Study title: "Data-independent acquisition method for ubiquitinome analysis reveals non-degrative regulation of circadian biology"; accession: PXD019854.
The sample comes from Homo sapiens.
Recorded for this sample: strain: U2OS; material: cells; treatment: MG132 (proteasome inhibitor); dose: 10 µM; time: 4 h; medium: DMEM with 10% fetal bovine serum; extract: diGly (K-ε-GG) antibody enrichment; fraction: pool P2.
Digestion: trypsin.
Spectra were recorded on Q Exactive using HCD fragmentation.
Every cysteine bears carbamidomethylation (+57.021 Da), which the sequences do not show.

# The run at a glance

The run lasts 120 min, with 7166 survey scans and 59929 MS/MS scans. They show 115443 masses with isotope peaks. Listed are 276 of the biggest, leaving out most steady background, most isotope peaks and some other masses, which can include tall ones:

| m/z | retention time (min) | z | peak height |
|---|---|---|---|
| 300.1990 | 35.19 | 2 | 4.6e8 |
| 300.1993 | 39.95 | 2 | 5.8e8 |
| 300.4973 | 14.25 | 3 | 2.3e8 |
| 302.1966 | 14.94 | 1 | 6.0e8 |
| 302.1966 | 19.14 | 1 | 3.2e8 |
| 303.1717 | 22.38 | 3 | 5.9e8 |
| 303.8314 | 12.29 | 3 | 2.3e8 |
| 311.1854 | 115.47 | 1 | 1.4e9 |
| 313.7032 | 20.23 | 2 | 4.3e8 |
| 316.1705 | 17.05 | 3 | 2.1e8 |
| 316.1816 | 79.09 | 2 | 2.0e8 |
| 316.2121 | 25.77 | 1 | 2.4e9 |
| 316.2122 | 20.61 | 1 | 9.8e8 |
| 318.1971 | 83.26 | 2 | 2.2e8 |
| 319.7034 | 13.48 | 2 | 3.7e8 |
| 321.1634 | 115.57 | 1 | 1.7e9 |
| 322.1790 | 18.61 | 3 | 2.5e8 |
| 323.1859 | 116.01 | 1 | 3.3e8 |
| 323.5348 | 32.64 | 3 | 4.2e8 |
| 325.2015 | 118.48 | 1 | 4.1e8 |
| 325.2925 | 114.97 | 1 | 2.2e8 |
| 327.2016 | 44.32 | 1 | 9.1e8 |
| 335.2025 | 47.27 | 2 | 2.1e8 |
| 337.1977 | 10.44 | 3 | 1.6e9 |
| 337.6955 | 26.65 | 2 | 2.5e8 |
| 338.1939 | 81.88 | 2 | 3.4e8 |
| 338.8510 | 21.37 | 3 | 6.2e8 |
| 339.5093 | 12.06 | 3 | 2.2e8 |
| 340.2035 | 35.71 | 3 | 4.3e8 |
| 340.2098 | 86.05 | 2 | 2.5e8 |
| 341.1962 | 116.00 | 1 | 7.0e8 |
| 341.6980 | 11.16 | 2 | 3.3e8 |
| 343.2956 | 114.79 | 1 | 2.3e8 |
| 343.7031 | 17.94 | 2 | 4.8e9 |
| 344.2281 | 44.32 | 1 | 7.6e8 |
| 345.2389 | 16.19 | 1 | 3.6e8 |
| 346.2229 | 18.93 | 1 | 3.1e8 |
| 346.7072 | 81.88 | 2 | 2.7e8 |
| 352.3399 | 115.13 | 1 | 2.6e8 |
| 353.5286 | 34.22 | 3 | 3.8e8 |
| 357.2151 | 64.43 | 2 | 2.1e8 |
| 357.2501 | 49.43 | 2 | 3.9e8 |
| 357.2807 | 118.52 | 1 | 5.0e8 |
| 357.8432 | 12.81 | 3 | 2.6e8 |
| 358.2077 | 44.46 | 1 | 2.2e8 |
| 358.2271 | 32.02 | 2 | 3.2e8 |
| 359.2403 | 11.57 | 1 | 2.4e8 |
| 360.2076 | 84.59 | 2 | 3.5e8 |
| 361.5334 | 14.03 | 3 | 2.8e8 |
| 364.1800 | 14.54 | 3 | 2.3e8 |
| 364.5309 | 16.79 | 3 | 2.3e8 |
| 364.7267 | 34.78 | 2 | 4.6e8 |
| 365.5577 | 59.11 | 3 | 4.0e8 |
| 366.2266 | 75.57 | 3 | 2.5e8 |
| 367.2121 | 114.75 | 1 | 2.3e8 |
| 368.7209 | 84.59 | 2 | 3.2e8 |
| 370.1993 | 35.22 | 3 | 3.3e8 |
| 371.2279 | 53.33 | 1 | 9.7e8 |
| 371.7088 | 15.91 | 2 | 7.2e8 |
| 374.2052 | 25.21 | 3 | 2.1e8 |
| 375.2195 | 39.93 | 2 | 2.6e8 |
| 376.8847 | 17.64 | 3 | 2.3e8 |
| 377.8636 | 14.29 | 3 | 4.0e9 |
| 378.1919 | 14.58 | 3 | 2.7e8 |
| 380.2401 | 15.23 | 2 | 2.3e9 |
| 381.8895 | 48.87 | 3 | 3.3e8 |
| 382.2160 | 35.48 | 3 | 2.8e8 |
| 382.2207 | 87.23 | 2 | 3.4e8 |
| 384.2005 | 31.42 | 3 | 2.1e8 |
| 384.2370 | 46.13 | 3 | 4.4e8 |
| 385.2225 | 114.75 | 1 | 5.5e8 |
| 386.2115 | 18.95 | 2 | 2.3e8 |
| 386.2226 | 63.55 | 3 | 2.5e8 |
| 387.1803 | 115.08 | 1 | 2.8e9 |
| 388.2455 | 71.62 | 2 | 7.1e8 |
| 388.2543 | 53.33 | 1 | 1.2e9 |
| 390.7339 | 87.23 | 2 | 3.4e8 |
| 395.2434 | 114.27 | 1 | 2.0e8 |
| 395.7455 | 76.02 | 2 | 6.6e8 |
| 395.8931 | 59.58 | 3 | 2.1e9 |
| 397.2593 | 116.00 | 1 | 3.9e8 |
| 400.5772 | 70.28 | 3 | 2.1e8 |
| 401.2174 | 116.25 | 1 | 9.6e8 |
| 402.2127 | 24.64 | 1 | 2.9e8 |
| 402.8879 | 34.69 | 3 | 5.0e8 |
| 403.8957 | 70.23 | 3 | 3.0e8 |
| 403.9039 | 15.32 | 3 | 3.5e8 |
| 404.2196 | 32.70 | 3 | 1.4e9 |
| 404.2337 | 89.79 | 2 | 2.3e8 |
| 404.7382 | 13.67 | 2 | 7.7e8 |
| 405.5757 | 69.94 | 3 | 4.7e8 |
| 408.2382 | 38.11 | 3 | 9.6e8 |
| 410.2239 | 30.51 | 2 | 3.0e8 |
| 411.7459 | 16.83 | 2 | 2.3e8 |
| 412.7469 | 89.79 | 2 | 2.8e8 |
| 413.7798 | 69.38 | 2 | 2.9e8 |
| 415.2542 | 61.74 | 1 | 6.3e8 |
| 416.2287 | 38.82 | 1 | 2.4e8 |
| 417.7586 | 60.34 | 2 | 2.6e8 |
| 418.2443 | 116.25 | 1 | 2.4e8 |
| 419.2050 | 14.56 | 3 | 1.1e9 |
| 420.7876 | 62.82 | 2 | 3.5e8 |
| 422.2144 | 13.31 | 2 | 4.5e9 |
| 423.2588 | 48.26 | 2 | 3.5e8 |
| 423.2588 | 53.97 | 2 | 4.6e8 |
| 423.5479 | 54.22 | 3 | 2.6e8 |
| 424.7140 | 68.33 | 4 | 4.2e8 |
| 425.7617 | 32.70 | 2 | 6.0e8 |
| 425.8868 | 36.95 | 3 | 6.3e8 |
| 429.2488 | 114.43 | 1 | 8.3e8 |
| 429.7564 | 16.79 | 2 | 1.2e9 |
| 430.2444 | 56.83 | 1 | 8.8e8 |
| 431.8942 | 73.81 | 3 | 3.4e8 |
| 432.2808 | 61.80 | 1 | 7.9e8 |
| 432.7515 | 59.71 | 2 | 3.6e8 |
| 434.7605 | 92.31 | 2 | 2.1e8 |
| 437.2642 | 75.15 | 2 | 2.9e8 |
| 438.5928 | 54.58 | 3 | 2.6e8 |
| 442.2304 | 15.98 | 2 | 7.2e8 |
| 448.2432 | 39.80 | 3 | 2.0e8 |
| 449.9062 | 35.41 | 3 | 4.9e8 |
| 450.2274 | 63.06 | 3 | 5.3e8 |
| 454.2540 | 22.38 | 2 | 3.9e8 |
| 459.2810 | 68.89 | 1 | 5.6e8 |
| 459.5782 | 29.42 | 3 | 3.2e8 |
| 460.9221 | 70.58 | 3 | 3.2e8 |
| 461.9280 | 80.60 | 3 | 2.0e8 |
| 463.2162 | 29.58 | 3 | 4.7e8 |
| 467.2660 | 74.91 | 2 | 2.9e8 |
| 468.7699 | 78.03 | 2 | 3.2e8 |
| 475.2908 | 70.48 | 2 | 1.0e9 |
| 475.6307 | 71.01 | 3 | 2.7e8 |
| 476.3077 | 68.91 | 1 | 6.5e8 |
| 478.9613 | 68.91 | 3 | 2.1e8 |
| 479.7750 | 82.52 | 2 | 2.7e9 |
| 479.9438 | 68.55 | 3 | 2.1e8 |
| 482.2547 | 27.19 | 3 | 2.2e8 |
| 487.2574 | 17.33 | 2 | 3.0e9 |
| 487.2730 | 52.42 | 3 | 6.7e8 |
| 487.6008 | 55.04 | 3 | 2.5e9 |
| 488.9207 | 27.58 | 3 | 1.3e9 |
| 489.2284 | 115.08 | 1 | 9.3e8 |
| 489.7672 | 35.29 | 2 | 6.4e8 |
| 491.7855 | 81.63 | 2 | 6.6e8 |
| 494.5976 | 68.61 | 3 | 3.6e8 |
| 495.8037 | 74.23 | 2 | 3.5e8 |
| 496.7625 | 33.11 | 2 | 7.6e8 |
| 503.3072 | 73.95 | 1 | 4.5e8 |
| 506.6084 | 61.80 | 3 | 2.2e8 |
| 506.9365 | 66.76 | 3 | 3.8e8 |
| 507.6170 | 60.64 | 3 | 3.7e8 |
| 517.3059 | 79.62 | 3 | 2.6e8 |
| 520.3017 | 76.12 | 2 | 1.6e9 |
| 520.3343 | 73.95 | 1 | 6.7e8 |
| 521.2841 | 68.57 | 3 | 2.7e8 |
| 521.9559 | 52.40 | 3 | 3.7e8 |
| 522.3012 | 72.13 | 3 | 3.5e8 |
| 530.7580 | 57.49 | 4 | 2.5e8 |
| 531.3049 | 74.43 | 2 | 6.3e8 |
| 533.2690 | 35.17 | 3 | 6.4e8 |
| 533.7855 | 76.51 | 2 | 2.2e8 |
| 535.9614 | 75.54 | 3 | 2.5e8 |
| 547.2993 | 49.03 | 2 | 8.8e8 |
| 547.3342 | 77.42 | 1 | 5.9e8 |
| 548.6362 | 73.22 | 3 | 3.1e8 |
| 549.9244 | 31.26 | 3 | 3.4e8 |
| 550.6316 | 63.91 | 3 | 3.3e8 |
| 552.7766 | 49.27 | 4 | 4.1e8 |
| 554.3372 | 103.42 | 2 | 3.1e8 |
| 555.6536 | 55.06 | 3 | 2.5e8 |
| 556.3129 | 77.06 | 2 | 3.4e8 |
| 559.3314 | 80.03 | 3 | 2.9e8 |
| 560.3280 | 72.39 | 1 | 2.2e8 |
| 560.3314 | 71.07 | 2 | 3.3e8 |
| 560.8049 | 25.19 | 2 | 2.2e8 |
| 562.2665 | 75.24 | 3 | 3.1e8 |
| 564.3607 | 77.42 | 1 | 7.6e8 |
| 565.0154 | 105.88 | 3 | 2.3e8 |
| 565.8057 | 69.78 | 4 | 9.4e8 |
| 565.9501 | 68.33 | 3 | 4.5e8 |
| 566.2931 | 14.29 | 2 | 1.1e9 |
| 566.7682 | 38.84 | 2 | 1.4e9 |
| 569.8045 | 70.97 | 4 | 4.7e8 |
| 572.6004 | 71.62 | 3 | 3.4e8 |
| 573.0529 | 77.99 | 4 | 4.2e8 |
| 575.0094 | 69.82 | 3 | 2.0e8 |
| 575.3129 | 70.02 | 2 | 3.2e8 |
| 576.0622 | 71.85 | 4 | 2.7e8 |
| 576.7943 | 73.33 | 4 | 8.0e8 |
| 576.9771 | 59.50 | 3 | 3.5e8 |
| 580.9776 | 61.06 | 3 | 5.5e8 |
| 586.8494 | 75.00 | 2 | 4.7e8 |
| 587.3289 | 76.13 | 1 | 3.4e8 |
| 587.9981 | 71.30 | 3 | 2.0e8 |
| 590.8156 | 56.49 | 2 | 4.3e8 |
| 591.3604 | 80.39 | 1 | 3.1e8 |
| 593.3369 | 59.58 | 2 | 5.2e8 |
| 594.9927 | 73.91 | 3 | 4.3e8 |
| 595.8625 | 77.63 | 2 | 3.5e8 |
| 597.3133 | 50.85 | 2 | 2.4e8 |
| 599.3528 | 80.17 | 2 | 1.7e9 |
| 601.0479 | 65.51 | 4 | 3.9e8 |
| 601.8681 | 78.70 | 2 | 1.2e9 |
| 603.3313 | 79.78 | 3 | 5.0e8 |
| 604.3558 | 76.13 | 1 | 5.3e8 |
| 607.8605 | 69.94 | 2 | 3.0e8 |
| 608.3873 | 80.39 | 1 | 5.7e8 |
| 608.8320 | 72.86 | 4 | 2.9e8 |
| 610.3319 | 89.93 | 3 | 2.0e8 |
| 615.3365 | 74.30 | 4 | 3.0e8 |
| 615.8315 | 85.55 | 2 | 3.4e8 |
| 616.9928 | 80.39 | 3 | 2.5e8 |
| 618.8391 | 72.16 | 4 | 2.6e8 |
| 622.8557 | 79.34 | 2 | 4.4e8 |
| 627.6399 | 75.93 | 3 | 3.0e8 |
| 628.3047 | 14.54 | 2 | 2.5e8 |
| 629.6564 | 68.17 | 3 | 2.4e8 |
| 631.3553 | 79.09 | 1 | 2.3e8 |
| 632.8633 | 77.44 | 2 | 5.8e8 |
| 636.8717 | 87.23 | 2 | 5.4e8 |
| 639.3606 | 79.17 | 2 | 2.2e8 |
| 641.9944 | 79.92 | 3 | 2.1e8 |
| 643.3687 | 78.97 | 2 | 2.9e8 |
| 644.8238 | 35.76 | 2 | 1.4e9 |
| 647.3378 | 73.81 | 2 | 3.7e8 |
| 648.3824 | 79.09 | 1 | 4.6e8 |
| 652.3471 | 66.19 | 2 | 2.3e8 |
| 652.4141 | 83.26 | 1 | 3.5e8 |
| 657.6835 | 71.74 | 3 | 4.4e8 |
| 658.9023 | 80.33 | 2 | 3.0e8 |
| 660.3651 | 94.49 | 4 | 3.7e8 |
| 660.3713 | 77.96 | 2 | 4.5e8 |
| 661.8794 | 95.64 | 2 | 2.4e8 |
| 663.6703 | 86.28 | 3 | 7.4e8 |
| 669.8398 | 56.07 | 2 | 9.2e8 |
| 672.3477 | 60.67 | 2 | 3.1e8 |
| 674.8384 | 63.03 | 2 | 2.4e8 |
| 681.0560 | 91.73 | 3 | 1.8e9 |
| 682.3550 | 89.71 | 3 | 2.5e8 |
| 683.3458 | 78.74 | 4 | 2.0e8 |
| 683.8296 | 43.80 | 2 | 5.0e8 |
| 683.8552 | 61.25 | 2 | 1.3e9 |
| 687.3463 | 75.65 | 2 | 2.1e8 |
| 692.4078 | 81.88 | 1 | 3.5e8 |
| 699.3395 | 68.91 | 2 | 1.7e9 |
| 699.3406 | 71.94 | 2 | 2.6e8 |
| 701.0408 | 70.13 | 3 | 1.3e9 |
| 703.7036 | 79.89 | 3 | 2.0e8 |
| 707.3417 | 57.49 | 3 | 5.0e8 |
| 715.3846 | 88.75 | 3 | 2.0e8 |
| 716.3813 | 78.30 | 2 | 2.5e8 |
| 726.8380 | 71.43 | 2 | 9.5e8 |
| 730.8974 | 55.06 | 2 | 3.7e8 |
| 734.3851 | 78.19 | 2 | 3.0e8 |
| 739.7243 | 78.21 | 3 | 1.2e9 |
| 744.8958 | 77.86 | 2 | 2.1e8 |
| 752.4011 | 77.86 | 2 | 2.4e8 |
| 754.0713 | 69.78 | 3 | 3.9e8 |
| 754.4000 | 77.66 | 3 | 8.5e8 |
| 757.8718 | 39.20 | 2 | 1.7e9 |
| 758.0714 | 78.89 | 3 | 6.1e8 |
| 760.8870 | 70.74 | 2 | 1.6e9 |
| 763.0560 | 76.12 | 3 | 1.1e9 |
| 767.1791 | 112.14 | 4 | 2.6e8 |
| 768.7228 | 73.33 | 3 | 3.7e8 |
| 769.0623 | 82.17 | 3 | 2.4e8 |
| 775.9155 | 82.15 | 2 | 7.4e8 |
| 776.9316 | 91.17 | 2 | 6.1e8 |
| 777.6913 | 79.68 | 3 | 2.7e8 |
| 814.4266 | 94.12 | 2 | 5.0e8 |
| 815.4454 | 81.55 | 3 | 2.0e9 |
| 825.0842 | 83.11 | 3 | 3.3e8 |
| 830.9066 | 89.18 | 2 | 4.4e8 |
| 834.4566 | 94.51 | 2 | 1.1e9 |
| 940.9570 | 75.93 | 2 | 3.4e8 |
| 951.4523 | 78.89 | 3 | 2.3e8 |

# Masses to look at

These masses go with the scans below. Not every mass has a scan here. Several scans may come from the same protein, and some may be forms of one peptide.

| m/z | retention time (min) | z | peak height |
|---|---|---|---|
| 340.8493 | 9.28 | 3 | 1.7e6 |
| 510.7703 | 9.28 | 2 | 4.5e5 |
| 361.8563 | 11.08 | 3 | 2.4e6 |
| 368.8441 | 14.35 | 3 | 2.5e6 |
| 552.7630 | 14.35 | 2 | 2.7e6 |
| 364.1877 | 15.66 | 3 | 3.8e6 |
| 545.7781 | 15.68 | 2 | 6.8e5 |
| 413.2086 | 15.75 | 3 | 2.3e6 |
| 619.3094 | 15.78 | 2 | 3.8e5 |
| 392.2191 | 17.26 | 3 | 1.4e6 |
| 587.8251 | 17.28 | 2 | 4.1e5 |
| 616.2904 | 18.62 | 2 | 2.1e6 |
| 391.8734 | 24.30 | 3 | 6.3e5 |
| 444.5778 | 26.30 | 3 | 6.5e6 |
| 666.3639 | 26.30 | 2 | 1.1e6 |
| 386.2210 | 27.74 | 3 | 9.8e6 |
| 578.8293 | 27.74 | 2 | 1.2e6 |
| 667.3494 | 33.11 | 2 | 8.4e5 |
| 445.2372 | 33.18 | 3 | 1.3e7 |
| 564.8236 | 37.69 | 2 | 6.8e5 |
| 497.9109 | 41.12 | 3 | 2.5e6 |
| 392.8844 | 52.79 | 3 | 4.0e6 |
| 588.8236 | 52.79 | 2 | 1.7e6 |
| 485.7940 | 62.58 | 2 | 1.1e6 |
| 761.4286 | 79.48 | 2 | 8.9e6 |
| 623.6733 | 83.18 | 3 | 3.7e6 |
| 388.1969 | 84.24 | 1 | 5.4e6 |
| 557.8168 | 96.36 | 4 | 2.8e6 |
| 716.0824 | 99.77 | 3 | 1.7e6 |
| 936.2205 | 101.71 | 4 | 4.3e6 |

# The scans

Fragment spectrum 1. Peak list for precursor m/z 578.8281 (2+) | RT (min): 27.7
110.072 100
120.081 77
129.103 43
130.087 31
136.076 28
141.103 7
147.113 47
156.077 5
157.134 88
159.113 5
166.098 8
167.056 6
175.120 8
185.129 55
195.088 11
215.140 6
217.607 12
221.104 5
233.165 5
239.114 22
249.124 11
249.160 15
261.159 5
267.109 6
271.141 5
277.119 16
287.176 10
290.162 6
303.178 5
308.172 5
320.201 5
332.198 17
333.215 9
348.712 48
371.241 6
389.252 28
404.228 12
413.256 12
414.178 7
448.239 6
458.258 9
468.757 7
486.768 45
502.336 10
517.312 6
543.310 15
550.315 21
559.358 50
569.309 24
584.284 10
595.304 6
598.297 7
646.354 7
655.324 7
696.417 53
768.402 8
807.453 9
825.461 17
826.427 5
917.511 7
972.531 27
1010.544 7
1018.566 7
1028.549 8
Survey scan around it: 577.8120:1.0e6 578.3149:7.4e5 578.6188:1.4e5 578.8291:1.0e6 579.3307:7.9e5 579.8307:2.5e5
Marked peaks: 147.113 = y1; 389.252 = y2; 502.336 = y3; 559.358 = y4; 696.417 = y5; 348.712 = y5^2; 825.461 = y6; 972.531 = y7; 486.768 = y7^2; 543.310 = y8^2; 185.129 = b2; 332.198 = b3; 598.297 = b5; 655.324 = b6; 768.402 = b7; 1010.544 = b8; 129.103 = y1-H2O; 130.087 = y1-NH3; 371.241 = y2-H2O; 807.453 = y6-H2O; 404.228 = y6-H2O^2; 157.134 = a2; 195.088 = int HG; 233.165 = int LF-CO; 239.114 = int EH-CO; 249.124 = int FE-CO; 261.159 = int LF; 267.109 = int EH; 277.119 = int FE; 308.172 = int HGL; 414.178 = int FEH; 550.315 = int HGLK(gg); 110.072 = Imm-H; 120.081 = Imm-F
Peptide: ALFEHGLK(gg)K, probability 0.99

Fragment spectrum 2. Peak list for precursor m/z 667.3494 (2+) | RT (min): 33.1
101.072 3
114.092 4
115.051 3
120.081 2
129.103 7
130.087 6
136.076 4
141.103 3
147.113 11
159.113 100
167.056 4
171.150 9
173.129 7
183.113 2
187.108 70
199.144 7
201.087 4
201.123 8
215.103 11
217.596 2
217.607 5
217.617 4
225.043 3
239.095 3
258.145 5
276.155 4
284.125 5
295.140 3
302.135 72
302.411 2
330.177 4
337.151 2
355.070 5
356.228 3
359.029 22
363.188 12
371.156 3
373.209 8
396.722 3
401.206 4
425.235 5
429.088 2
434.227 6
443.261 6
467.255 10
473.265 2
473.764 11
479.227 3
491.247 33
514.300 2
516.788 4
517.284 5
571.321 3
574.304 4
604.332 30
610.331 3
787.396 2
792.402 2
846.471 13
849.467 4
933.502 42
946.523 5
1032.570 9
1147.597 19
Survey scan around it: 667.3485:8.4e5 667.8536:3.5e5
Marked peaks: 147.113 = y1; 276.155 = y2; 363.188 = y3; 434.227 = y4; 491.247 = y5; 604.332 = y6; 846.471 = y7; 933.502 = y8; 467.255 = y8^2; 1032.570 = y9; 516.788 = y9^2; 1147.597 = y10; 574.304 = y10^2; 187.108 = b2; 302.135 = b3; 401.206 = b4; 129.103 = y1-H2O; 130.087 = y1-NH3; 258.145 = y2-H2O; 284.125 = b3-H2O; 159.113 = a2; 373.209 = a4; 215.103 = int VD; 330.177 = int SK(gg); 356.228 = int K(gg)L; 443.261 = int SK(gg)L
Peptide: SVDVSK(gg)LGASEK, probability 0.99

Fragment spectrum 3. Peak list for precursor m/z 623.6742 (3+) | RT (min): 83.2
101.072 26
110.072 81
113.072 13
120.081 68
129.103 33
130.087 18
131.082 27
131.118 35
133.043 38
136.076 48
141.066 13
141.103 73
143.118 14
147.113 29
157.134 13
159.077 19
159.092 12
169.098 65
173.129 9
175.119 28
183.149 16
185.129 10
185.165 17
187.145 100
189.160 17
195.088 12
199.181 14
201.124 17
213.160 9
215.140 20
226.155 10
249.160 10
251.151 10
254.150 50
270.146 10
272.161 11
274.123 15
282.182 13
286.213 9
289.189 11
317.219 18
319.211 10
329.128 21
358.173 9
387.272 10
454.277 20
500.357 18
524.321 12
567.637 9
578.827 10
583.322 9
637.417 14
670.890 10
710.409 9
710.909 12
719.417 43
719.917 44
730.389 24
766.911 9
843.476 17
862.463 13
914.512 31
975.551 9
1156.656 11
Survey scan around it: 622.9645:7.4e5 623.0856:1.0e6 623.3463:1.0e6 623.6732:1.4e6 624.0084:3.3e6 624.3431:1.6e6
Marked peaks: 147.113 = y1; 317.219 = y3; 454.277 = y4; 583.322 = y5; 730.389 = y6; 843.476 = y7; 914.512 = y8; 1156.656 = y9; 578.827 = y9^2; 670.890 = y11^2; 719.417 = y12^2; 159.077 = b2; 272.161 = b3; 129.103 = y1-H2O; 130.087 = y1-NH3; 710.409 = y12-H2O^2; 710.909 = y12-NH3^2; 141.066 = b2-H2O; 254.150 = b3-H2O; 131.082 = a2; 282.182 = int PAL; 329.128 = int CPA; 524.321 = int PALK(gg); 110.072 = Imm-H; 120.081 = Imm-F; 133.043 = Imm-C(cam); 719.917 = y12^2+i
Peptide: GTLCPALK(gg)ALFEHGLK, probability 0.99

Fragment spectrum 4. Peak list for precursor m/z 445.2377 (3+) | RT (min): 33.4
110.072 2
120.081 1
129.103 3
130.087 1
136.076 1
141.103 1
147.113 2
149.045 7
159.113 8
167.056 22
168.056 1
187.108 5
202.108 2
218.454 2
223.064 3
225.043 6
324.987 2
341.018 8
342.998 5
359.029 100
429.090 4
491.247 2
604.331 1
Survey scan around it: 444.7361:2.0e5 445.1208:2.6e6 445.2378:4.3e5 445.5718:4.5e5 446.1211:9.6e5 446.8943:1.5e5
The same neutral mass as scan 2, at another charge and at about the same time. Shared peaks include scan 2's b2, y1, y5 and y6.
Marked peaks: 147.113 = y1; 491.247 = y5; 604.331 = y6; 187.108 = b2; 129.103 = y1-H2O; 130.087 = y1-NH3; 159.113 = a2
Peptide: SVDVSK(gg)LGASEK, probability 0.90

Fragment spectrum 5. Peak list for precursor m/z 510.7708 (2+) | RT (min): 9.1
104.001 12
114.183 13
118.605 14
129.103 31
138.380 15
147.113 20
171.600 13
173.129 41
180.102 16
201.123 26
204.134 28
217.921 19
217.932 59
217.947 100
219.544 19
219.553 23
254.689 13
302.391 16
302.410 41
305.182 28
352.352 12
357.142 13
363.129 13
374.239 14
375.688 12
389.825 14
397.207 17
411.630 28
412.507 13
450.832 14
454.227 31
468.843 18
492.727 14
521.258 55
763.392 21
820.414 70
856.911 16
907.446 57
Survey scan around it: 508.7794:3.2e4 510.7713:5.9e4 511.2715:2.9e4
Marked peaks: 147.113 = y1; 204.134 = y2; 305.182 = y3; 521.258 = y5; 763.392 = y6; 820.414 = y7; 907.446 = y8; 454.227 = y8^2; 201.123 = b2; 129.103 = y1-H2O; 173.129 = a2
Peptide: LSGK(gg)SETGK, probability 0.99

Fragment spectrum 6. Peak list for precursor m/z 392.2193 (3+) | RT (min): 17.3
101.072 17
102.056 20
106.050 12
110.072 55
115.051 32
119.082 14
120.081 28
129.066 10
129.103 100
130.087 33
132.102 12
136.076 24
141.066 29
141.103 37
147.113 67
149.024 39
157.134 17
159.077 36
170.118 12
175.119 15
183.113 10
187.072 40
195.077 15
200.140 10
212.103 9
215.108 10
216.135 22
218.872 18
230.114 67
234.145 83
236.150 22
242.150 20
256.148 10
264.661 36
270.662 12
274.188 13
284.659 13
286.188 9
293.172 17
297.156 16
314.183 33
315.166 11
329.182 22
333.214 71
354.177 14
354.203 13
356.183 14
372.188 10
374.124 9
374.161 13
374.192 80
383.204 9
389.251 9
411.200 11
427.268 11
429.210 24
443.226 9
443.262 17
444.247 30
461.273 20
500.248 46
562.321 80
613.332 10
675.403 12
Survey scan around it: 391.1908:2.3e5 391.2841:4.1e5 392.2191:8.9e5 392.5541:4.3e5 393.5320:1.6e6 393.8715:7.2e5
Marked peaks: 147.113 = y1; 234.145 = y2; 333.214 = y3; 461.273 = y4; 562.321 = y5; 675.403 = y6; 187.072 = b2; 429.210 = b3; 215.108 = b3^2; 500.248 = b4; 613.332 = b5; 129.103 = y1-H2O; 130.087 = y1-NH3; 216.135 = y2-H2O; 443.262 = y4-H2O; 444.247 = y4-NH3; 411.200 = b3-H2O; 159.077 = a2; 297.156 = int QVS-H2O; 315.166 = int QVS; 329.182 = int TQV; 427.268 = int K(gg)AI; 443.226 = int EK(gg)A; 101.072 = Imm-Q; 102.056 = Imm-E
Peptide: GEK(gg)AITQVSK, probability 0.99

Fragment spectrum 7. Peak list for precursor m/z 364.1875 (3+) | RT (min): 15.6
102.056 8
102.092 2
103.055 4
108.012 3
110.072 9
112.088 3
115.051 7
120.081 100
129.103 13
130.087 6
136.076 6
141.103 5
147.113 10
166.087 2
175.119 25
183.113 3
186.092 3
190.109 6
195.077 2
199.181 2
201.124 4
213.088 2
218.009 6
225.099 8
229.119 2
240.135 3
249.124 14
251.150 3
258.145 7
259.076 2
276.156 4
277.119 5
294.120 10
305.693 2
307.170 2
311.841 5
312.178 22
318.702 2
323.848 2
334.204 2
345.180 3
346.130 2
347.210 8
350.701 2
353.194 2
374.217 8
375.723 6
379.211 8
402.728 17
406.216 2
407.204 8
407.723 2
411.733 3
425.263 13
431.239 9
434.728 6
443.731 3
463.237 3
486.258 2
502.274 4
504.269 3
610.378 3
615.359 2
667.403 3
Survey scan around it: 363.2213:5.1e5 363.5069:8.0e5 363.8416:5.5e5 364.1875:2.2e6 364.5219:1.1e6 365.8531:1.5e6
Marked peaks: 175.119 = y1; 312.178 = y2; 425.263 = y3; 667.403 = y4; 334.204 = y4^2; 407.723 = y5^2; 277.119 = b2; 375.723 = y5-CH4SO^2; 463.237 = y6-H2O^2; 249.124 = a2; 251.150 = int LH; 102.056 = Imm-E; 110.072 = Imm-H; 112.088 = Imm-R-NH3; 120.081 = Imm-F
Peptide: FEM(ox)K(gg)LHR, probability 0.99

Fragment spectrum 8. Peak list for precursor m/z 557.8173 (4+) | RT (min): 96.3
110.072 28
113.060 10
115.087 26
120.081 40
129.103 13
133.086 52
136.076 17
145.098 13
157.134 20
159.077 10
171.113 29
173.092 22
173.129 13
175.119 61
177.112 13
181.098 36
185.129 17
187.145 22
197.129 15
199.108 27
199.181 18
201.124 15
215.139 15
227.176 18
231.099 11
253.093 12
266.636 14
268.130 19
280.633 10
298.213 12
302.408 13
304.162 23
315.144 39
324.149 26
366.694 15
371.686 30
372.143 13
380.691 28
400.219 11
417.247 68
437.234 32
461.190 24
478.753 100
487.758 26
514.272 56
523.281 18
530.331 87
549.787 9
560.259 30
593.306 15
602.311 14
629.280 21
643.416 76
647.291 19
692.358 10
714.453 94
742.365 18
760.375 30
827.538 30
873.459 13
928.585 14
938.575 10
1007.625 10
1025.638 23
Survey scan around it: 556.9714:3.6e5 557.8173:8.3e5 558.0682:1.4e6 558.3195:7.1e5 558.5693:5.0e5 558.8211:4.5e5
Marked peaks: 175.119 = y1; 304.162 = y2; 417.247 = y3; 530.331 = y4; 643.416 = y5; 714.453 = y6; 827.538 = y7; 928.585 = y8; 1025.638 = y9; 253.093 = b2; 461.190 = b4; 231.099 = b4^2; 560.259 = b5; 280.633 = b5^2; 647.291 = b6; 324.149 = b6^2; 760.375 = b7; 380.691 = b7^2; 873.459 = b8; 437.234 = b8^2; 487.758 = b9^2; 523.281 = b10^2; 602.311 = b12^2; 400.219 = y3-NH3; 1007.625 = y9-H2O; 372.143 = b3-H2O; 629.280 = b6-H2O; 315.144 = b6-H2O^2; 742.365 = b7-H2O; 371.686 = b7-H2O^2; 478.753 = b9-H2O^2; 514.272 = b10-H2O^2; 549.787 = b11-H2O^2; 593.306 = b12-H2O^2; 692.358 = b14-H2O^2; 145.098 = int TA-CO; 157.134 = int IA-CO; 159.077 = int AS; 171.113 = int AV; 173.092 = int TA; 173.129 = int SL-CO; 181.098 = int PT-H2O; 185.129 = int IA; 187.145 = int LT-CO; 197.129 = int LT-H2O; 199.108 = int PT; 199.181 = int LL-CO; 201.124 = int SL; 215.139 = int LT; 227.176 = int LL; 298.213 = int IAL; 110.072 = Imm-H
Peptide: HDHAVSLLTAASPTIALLLER, probability 0.99

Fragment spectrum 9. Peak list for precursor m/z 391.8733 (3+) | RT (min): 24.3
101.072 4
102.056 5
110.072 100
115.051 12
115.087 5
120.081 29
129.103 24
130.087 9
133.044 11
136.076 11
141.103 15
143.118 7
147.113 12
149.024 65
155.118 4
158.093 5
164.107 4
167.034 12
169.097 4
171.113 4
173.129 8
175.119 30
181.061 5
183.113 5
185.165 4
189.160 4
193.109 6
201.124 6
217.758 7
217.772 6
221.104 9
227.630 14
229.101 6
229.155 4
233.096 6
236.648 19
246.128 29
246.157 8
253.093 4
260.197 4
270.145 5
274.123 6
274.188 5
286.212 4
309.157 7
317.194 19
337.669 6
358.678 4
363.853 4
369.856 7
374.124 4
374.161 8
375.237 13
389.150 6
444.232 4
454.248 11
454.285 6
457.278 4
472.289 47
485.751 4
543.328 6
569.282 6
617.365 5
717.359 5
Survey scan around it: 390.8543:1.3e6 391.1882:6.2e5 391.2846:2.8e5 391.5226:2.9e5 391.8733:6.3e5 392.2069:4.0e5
Marked peaks: 175.119 = y1; 274.188 = y2; 375.237 = y3; 472.289 = y4; 236.648 = y4^2; 543.328 = y5; 274.123 = b2; 389.150 = b3; 158.093 = y1-NH3; 133.044 = a1; 246.128 = a2; 270.145 = int APT
Peptide: CLDK(gg)APTVR, probability 0.98

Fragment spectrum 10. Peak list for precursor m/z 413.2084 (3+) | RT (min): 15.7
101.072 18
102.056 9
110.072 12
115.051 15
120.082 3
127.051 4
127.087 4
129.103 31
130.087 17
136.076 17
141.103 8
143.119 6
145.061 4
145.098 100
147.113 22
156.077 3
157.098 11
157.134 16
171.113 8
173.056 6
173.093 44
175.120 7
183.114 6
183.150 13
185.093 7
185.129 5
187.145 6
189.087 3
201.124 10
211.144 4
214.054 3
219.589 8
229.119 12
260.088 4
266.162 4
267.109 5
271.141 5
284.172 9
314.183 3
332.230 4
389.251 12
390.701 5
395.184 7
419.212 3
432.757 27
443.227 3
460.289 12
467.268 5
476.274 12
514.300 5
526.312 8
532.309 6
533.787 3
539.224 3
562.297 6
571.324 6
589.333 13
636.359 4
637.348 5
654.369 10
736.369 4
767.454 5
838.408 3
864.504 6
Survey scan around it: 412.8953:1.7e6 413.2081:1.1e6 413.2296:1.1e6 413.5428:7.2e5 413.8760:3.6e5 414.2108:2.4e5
Marked peaks: 147.113 = y1; 389.251 = y2; 460.289 = y3; 589.333 = y4; 736.369 = y5; 419.212 = y6^2; 173.093 = b2; 129.103 = y1-H2O; 130.087 = y1-NH3; 571.324 = y4-H2O; 145.098 = a2; 443.227 = int EAK(gg); 102.056 = Imm-E
Peptide: TALDTM(ox)EAK(gg)K, probability 0.99

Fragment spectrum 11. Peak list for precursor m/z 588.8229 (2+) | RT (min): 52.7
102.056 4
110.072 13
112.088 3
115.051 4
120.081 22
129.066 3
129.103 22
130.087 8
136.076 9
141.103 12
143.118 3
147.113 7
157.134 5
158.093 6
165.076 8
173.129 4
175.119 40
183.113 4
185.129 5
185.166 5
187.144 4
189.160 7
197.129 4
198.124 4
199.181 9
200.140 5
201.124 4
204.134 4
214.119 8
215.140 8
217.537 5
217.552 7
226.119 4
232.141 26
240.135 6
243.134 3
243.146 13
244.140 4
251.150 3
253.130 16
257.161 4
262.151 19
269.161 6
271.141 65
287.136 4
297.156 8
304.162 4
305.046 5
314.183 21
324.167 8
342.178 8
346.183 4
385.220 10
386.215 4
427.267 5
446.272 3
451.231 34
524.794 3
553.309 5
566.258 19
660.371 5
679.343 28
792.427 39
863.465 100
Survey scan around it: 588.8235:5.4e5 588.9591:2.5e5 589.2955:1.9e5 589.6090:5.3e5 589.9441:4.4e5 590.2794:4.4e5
Marked peaks: 175.119 = y1; 304.162 = y2; 451.231 = y3; 566.258 = y4; 679.343 = y5; 792.427 = y6; 863.465 = y7; 553.309 = y8^2; 314.183 = b2; 385.220 = b3; 158.093 = y1-NH3; 287.136 = y2-NH3; 297.156 = b2-NH3; 157.134 = int AL-CO; 185.129 = int AL; 427.267 = int K(gg)AL; 102.056 = Imm-E; 112.088 = Imm-R-NH3; 120.081 = Imm-F
Peptide: AK(gg)ALLDFER, probability 0.99

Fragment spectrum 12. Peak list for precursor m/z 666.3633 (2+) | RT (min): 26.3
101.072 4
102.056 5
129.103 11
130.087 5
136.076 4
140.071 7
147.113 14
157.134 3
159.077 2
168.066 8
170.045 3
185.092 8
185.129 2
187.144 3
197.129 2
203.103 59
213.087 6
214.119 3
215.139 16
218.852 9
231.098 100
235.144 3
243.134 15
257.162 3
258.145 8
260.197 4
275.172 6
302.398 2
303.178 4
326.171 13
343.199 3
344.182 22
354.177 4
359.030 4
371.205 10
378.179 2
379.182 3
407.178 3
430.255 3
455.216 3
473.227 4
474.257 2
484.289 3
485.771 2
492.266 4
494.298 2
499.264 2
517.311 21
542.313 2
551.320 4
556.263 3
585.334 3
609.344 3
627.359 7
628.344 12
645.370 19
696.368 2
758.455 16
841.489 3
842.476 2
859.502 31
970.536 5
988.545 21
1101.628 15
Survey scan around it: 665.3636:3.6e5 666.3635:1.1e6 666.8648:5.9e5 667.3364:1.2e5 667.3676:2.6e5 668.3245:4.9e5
Marked peaks: 147.113 = y1; 275.172 = y2; 517.311 = y3; 645.370 = y4; 758.455 = y5; 859.502 = y6; 430.255 = y6^2; 988.545 = y7; 1101.628 = y8; 551.320 = y8^2; 231.098 = b2; 344.182 = b3; 473.227 = b4; 129.103 = y1-H2O; 130.087 = y1-NH3; 257.162 = y2-H2O; 258.145 = y2-NH3; 627.359 = y4-H2O; 628.344 = y4-NH3; 841.489 = y6-H2O; 842.476 = y6-NH3; 970.536 = y7-H2O; 485.771 = y7-H2O^2; 542.313 = y8-H2O^2; 213.087 = b2-H2O; 326.171 = b3-H2O; 455.216 = b4-H2O; 556.263 = b5-H2O; 203.103 = a2; 187.144 = int TL-CO; 197.129 = int TL-H2O; 215.139 = int TL; 243.134 = int EL; 343.199 = int TLQ; 371.205 = int QK(gg); 484.289 = int LQK(gg); 499.264 = int QK(gg)Q; 585.334 = int TLQK(gg); 101.072 = Imm-Q; 102.056 = Imm-E
Peptide: TELETLQK(gg)QK, probability 0.99

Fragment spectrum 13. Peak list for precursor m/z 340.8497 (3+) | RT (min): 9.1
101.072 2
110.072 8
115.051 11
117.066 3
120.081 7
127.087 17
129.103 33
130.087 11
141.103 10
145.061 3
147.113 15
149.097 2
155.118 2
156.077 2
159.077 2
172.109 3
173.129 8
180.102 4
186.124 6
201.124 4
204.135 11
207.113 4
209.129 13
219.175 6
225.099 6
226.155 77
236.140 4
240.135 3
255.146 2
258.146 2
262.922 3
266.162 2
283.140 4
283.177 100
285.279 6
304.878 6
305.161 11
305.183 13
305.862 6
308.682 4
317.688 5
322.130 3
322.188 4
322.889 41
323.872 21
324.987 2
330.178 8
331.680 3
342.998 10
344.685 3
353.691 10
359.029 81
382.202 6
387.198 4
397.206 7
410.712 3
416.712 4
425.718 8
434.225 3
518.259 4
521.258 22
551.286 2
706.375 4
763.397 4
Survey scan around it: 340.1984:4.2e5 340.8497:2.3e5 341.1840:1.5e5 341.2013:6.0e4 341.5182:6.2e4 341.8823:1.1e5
Same neutral mass as scan 5, at another charge and at about the same time. Recurring here: scan 5's b2, y1, y2, y3, y5 and y6.
Marked peaks: 147.113 = y1; 204.135 = y2; 305.183 = y3; 434.225 = y4; 521.258 = y5; 763.397 = y6; 382.202 = y6^2; 410.712 = y7^2; 201.124 = b2; 258.146 = b3; 129.103 = y1-H2O; 130.087 = y1-NH3; 186.124 = y2-H2O; 240.135 = b3-H2O; 173.129 = a2
Peptide: LSGK(gg)SETGK, probability 0.99

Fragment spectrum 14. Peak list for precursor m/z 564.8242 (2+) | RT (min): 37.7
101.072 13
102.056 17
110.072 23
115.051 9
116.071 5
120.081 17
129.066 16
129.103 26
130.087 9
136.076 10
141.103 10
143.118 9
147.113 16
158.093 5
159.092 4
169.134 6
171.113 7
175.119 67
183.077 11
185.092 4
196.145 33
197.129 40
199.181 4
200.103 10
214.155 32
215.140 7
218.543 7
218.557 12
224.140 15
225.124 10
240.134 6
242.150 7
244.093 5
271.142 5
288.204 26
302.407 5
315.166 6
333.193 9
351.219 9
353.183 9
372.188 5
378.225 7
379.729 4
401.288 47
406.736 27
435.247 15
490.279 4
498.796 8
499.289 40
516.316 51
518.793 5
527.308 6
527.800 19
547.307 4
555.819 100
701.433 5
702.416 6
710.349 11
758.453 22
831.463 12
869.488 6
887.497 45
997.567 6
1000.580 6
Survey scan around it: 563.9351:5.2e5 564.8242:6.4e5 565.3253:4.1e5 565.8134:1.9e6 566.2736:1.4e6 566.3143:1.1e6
Marked peaks: 175.119 = y1; 288.204 = y2; 401.288 = y3; 516.316 = y4; 758.453 = y5; 379.729 = y5^2; 887.497 = y6; 1000.580 = y7; 242.150 = b2; 158.093 = y1-NH3; 499.289 = y4-NH3; 869.488 = y6-H2O; 435.247 = y6-H2O^2; 224.140 = b2-H2O; 225.124 = b2-NH3; 353.183 = b3-H2O; 710.349 = b5-H2O; 101.072 = a1; 214.155 = a2; 555.819 = precursor-H2O^2; 372.188 = int EK(gg); 102.056 = Imm-E
Peptide: QIEK(gg)DLLR, probability 0.65; alternatively QIEK(gg)DILR, probability 0.35
Mass alone cannot separate the I and L versions.

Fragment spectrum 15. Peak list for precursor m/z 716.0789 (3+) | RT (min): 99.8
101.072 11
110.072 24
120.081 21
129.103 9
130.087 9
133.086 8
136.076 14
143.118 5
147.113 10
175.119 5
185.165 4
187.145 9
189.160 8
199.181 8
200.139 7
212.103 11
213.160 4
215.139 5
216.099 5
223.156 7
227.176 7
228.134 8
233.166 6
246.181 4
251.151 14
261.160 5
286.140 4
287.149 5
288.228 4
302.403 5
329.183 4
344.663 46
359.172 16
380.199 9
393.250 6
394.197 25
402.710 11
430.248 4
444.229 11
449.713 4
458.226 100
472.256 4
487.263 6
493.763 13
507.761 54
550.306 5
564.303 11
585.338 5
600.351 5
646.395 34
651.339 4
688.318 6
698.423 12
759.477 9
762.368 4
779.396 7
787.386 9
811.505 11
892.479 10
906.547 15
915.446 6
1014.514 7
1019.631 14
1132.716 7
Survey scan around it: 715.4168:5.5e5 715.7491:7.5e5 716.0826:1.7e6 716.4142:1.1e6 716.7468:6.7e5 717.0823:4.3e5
Marked peaks: 147.113 = y1; 246.181 = y2; 393.250 = y3; 651.339 = y5; 779.396 = y6; 892.479 = y7; 472.256 = b3; 585.338 = b4; 698.423 = b5; 811.505 = b6; 129.103 = y1-H2O; 130.087 = y1-NH3; 762.368 = y6-NH3; 101.072 = Imm-Q; 120.081 = Imm-F
Peptide: K(gg)QTLILLTN(deam)LLQEEFVK isolated at M+1, probability 0.90

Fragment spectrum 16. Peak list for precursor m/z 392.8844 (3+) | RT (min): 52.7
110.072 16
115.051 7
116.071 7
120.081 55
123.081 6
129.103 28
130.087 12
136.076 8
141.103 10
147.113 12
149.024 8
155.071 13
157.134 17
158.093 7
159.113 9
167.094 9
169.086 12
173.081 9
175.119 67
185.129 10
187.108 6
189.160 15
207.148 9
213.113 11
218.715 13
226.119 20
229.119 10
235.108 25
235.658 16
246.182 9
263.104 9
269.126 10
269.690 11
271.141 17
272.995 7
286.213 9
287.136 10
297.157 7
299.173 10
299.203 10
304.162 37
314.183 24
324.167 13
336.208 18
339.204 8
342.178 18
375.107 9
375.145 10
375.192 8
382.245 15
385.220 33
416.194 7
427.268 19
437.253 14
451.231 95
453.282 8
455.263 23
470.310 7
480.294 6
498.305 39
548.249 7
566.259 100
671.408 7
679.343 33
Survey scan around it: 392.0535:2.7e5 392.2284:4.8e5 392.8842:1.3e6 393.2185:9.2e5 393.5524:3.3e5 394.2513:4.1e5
Same neutral mass as scan 11, at another charge and at about the same time. Shared peaks include that scan's b2, b3, y1, y2, y3, y4 and y5.
Marked peaks: 175.119 = y1; 304.162 = y2; 451.231 = y3; 226.119 = y3^2; 566.259 = y4; 679.343 = y5; 314.183 = b2; 385.220 = b3; 498.305 = b4; 158.093 = y1-NH3; 287.136 = y2-NH3; 548.249 = y4-H2O; 297.157 = b2-NH3; 480.294 = b4-H2O; 470.310 = a4; 157.134 = int AL-CO; 185.129 = int AL; 229.119 = int LD; 235.108 = int DF-CO; 263.104 = int DF; 427.268 = int K(gg)AL; 120.081 = Imm-F
Peptide: AK(gg)ALLDFER, probability 0.99

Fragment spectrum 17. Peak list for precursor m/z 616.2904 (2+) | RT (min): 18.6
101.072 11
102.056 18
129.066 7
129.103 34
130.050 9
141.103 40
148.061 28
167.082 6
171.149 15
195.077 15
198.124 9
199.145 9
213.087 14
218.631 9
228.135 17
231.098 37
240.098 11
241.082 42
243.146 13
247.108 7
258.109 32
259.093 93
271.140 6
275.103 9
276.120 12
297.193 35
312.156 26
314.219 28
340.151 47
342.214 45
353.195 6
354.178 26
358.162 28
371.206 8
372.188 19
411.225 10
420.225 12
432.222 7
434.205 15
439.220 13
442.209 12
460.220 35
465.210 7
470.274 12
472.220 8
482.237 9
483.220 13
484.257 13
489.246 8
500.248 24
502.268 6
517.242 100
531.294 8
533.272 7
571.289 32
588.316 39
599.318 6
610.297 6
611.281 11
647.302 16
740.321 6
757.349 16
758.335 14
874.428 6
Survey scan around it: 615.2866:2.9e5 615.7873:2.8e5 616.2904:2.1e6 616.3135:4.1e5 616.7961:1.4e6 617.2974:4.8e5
Marked peaks: 148.061 = y1; 276.120 = y2; 647.302 = y4; 874.428 = y6; 259.093 = b2; 358.162 = b3; 130.050 = y1-H2O; 258.109 = y2-H2O; 757.349 = y5-H2O; 758.335 = y5-NH3; 241.082 = b2-H2O; 340.151 = b3-H2O; 439.220 = b4-H2O; 102.056 = a1; 231.098 = a2; 470.274 = int VQK(gg); 482.237 = int QK(gg)E-H2O; 500.248 = int QK(gg)E; 599.318 = int VQK(gg)E; 101.072 = Imm-Q
Peptide: EEVVQK(gg)EQE, probability 0.90

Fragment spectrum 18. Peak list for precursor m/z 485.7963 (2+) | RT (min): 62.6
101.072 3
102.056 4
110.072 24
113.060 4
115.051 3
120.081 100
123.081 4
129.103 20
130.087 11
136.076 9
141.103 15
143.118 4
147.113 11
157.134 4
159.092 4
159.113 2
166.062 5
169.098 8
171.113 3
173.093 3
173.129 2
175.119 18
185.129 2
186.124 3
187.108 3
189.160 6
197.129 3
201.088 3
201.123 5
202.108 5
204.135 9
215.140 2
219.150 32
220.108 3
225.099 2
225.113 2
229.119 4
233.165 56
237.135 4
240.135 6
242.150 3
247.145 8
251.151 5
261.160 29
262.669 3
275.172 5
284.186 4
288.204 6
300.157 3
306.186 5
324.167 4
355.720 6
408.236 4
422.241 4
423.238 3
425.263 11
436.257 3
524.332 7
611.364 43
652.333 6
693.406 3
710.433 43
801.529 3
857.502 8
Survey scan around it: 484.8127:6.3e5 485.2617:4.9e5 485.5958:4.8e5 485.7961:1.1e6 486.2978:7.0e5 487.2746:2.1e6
Marked peaks: 175.119 = y1; 288.204 = y2; 425.263 = y3; 524.332 = y4; 262.669 = y4^2; 611.364 = y5; 306.186 = y5^2; 710.433 = y6; 355.720 = y6^2; 857.502 = y7; 261.160 = b2; 408.236 = y3-NH3; 693.406 = y6-NH3; 233.165 = a2; 159.113 = int VS-CO; 169.098 = int VS-H2O; 187.108 = int VS; 219.150 = int FV-CO; 237.135 = int VH; 247.145 = int FV; 251.151 = int HL; 324.167 = int SVH; 423.238 = int VSVH; 110.072 = Imm-H; 120.081 = Imm-F
Peptide: LFVSVHLR, probability 0.99

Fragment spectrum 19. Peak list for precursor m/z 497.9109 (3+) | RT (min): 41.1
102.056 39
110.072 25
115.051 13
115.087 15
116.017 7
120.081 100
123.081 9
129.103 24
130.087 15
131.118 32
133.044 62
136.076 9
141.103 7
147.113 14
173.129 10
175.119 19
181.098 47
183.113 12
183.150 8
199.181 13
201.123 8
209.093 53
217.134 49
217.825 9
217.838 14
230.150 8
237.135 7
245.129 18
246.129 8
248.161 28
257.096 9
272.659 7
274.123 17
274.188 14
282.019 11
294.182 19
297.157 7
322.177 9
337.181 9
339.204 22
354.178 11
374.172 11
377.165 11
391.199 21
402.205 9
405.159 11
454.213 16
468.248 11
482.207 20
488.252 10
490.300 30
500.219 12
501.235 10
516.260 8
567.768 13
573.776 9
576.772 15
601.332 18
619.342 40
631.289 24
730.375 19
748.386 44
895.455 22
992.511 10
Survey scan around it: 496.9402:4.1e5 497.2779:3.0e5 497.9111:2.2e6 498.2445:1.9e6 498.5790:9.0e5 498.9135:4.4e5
Marked peaks: 147.113 = y1; 248.161 = y2; 490.300 = y3; 619.342 = y4; 748.386 = y5; 895.455 = y6; 992.511 = y7; 576.772 = y8^2; 500.219 = b4; 129.103 = y1-H2O; 130.087 = y1-NH3; 230.150 = y2-H2O; 601.332 = y4-H2O; 730.375 = y5-H2O; 567.768 = y8-H2O^2; 209.093 = b2-H2O; 322.177 = b3-H2O; 482.207 = b4-H2O; 102.056 = a1; 217.134 = int PF-CO; 245.129 = int PF; 246.129 = int IC-CO; 274.123 = int IC; 374.172 = int PFE; 405.159 = int CPF; 501.235 = int EEK(gg); 120.081 = Imm-F; 133.044 = Imm-C(cam)
Peptide: EPICPFEEK(gg)TK, probability 0.99

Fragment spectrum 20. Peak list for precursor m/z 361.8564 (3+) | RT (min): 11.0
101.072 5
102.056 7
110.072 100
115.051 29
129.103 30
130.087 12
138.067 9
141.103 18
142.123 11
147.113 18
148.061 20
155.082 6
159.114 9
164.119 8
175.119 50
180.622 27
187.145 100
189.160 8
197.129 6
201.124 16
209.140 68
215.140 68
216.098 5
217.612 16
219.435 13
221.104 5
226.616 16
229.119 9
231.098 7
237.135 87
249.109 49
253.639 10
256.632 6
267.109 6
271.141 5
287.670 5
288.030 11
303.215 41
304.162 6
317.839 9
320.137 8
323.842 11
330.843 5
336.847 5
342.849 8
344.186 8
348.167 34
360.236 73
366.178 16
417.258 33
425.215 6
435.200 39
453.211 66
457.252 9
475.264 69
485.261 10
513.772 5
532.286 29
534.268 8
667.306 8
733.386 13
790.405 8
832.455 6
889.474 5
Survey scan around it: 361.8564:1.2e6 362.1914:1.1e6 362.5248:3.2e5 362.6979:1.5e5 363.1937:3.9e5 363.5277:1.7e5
Marked peaks: 175.119 = y1; 417.258 = y2; 532.286 = y3; 237.135 = b2; 366.178 = b3; 453.211 = b4; 667.306 = b6; 348.167 = b3-H2O; 435.200 = b4-H2O; 534.268 = b5-H2O; 209.140 = a2; 425.215 = a4; 102.056 = Imm-E; 110.072 = Imm-H
Peptide: HVESVDK(gg)R, probability 0.90

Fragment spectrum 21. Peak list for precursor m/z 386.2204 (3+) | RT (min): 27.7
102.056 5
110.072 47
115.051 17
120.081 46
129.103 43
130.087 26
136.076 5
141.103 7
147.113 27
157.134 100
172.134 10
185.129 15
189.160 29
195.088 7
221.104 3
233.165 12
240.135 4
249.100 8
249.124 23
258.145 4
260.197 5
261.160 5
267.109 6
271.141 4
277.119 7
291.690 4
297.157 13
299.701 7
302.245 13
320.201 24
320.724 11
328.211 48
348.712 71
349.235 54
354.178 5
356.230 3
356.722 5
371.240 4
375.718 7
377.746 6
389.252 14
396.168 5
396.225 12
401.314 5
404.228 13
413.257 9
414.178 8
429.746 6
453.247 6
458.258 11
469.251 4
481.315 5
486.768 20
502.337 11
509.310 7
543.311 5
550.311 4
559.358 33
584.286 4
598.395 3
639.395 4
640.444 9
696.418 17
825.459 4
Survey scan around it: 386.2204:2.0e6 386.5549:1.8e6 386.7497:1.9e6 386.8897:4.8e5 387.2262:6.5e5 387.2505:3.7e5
The same neutral mass as scan 1, at another charge and at about the same time. The peaks in common include scan 1's y2, y3, y4, y5, y5^2, y6, y7^2 and y8^2.
Marked peaks: 147.113 = y1; 389.252 = y2; 502.337 = y3; 559.358 = y4; 696.418 = y5; 348.712 = y5^2; 825.459 = y6; 486.768 = y7^2; 543.311 = y8^2; 185.129 = b2; 129.103 = y1-H2O; 130.087 = y1-NH3; 371.240 = y2-H2O; 404.228 = y6-H2O^2; 157.134 = a2; 195.088 = int HG; 233.165 = int LF-CO; 249.100 = int EH-H2O; 249.124 = int FE-CO; 261.160 = int LF; 267.109 = int EH; 277.119 = int FE; 356.230 = int LK(gg); 396.168 = int FEH-H2O; 414.178 = int FEH; 550.311 = int HGLK(gg); 102.056 = Imm-E; 110.072 = Imm-H; 120.081 = Imm-F
Peptide: ALFEHGLK(gg)K, probability 0.99

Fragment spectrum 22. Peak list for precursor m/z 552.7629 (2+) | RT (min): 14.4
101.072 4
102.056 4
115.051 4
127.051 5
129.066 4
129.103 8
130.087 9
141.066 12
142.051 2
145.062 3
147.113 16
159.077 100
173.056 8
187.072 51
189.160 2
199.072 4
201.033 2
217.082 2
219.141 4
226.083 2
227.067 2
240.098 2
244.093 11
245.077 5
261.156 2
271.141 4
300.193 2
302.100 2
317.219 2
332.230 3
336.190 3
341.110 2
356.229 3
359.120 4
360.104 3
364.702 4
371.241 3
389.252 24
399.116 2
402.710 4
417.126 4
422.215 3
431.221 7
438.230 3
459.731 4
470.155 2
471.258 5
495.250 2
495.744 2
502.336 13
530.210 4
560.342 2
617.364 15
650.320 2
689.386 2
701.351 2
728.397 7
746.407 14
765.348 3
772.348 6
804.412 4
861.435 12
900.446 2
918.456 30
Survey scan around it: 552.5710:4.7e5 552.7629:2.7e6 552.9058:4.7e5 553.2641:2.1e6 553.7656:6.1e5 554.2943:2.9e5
Marked peaks: 147.113 = y1; 389.252 = y2; 502.336 = y3; 617.364 = y4; 746.407 = y5; 861.435 = y6; 431.221 = y6^2; 918.456 = y7; 459.731 = y7^2; 495.250 = y8^2; 187.072 = b2; 244.093 = b3; 359.120 = b4; 129.103 = y1-H2O; 130.087 = y1-NH3; 371.241 = y2-H2O; 728.397 = y5-H2O; 364.702 = y5-H2O^2; 422.215 = y6-H2O^2; 900.446 = y7-H2O; 226.083 = b3-H2O; 341.110 = b4-H2O; 470.155 = b5-H2O; 159.077 = a2; 101.072 = int AG-CO; 129.066 = int AG; 145.062 = int GD-CO; 173.056 = int GD; 217.082 = int DE-CO; 227.067 = int DE-H2O; 245.077 = int DE; 302.100 = int GDE; 356.229 = int LK(gg); 360.104 = int DED; 417.126 = int GDED; 471.258 = int DLK(gg); 102.056 = Imm-E
Peptide: DAGDEDLK(gg)K, probability 0.99

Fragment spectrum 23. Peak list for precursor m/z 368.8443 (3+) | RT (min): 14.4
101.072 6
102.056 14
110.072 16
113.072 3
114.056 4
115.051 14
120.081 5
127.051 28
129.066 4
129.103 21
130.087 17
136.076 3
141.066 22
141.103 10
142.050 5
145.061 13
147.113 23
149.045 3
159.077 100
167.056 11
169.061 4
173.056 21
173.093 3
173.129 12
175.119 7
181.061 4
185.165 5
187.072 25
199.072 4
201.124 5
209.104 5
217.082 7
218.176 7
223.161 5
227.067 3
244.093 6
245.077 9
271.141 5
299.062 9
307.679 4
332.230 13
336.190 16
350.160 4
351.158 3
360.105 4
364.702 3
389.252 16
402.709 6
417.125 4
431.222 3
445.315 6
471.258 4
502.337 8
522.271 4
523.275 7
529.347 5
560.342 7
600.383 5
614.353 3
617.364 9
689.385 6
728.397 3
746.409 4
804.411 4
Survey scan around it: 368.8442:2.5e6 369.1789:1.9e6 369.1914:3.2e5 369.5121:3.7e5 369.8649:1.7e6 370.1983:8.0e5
The same neutral mass as scan 22, at another charge and at about the same time. The peaks in common include scan 22's b2, b3, y1, y2, y3, y4, y5 and y6^2.
Marked peaks: 147.113 = y1; 389.252 = y2; 502.337 = y3; 617.364 = y4; 746.409 = y5; 431.222 = y6^2; 187.072 = b2; 244.093 = b3; 129.103 = y1-H2O; 130.087 = y1-NH3; 728.397 = y5-H2O; 364.702 = y5-H2O^2; 169.061 = b2-H2O; 159.077 = a2; 360.105 = int DED; 417.125 = int GDED; 471.258 = int DLK(gg); 102.056 = Imm-E
Peptide: DAGDEDLK(gg)K, probability 0.99

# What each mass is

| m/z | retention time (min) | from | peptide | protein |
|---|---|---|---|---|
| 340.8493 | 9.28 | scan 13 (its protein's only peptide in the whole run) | LSGK(gg)SETGK | USP38 (rests on one peptide) |
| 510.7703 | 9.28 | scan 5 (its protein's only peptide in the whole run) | LSGK(gg)SETGK | USP38 (rests on one peptide) |
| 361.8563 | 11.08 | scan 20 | HVESVDK(gg)R | SCRIB |
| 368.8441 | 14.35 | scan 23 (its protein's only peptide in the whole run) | DAGDEDLK(gg)K | DNAJB14 (rests on one peptide) |
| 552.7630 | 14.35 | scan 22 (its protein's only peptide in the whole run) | DAGDEDLK(gg)K | DNAJB14 (rests on one peptide) |
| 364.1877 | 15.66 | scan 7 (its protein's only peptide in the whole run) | FEM(ox)K(gg)LHR | NEDD4L (rests on one peptide) |
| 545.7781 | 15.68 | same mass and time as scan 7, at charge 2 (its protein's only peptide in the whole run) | FEM(ox)K(gg)LHR | NEDD4L (rests on one peptide) |
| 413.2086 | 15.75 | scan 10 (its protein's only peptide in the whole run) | TALDTM(ox)EAK(gg)K | CELSR3 (rests on one peptide) |
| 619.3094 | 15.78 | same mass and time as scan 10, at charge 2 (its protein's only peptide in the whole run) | TALDTM(ox)EAK(gg)K | CELSR3 (rests on one peptide) |
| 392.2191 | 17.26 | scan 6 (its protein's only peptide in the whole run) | GEK(gg)AITQVSK | IGFBP7 (rests on one peptide) |
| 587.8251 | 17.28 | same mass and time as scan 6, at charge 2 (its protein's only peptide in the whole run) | GEK(gg)AITQVSK | IGFBP7 (rests on one peptide) |
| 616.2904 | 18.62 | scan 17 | EEVVQK(gg)EQE | EIF4H |
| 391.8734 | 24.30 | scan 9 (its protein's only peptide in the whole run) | CLDK(gg)APTVR | NCAPD3 (rests on one peptide) |
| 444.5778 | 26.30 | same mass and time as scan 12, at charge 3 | TELETLQK(gg)QK | DNAJC1 |
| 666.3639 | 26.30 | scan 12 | TELETLQK(gg)QK | DNAJC1 |
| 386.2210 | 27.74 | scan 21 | ALFEHGLK(gg)K | SGSM3 |
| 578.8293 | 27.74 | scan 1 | ALFEHGLK(gg)K | SGSM3 |
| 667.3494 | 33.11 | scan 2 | SVDVSK(gg)LGASEK | DNAJC1 |
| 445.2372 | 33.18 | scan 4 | SVDVSK(gg)LGASEK | DNAJC1 |
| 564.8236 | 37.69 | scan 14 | QIEK(gg)DLLR (I or L uncertain) | SGSM3 (or a close relative) |
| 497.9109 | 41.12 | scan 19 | EPICPFEEK(gg)TK | ZNF561 (or a close relative) |
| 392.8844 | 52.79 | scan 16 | AK(gg)ALLDFER | SGSM3 |
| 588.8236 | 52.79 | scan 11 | AK(gg)ALLDFER | SGSM3 |
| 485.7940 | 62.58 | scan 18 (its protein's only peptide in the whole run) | LFVSVHLR | XPO6 (rests on one peptide) |
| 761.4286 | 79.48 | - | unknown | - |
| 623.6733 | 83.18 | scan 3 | GTLCPALK(gg)ALFEHGLK | SGSM3 |
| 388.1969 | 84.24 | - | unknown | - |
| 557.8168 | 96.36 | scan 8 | HDHAVSLLTAASPTIALLLER | SCRIB |
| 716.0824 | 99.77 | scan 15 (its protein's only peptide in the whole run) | K(gg)QTLILLTN(deam)LLQEEFVK isolated at M+1 | NCAPD3 (rests on one peptide) |
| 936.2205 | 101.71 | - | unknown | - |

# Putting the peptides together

- Scans 1, 3, 11, 14, 16 and 21: 4 peptides of Small G protein signaling modulator 3 (SGSM3, Q96HU1). These scans cover residues 158-165, 485-493 and 562-578 of its 749 residues. 1 of the peptides could also come from a close relative.
- Scans 2, 4 and 12: 2 peptides of DnaJ homolog subfamily C member 1 (DNAJC1, Q96KC8). These scans cover residues 198-209 and 267-276 of its 554 residues.
- Scans 8 and 20: 2 peptides of Protein scribble homolog (SCRIB, Q14160). These scans cover residues 13-20 and 928-948 of its 1655 residues.
- Scans 9 and 15: 2 peptides of Condensin-2 complex subunit D3 (NCAPD3, P42695). These scans cover residues 453-461 and 996-1012 of its 1498 residues.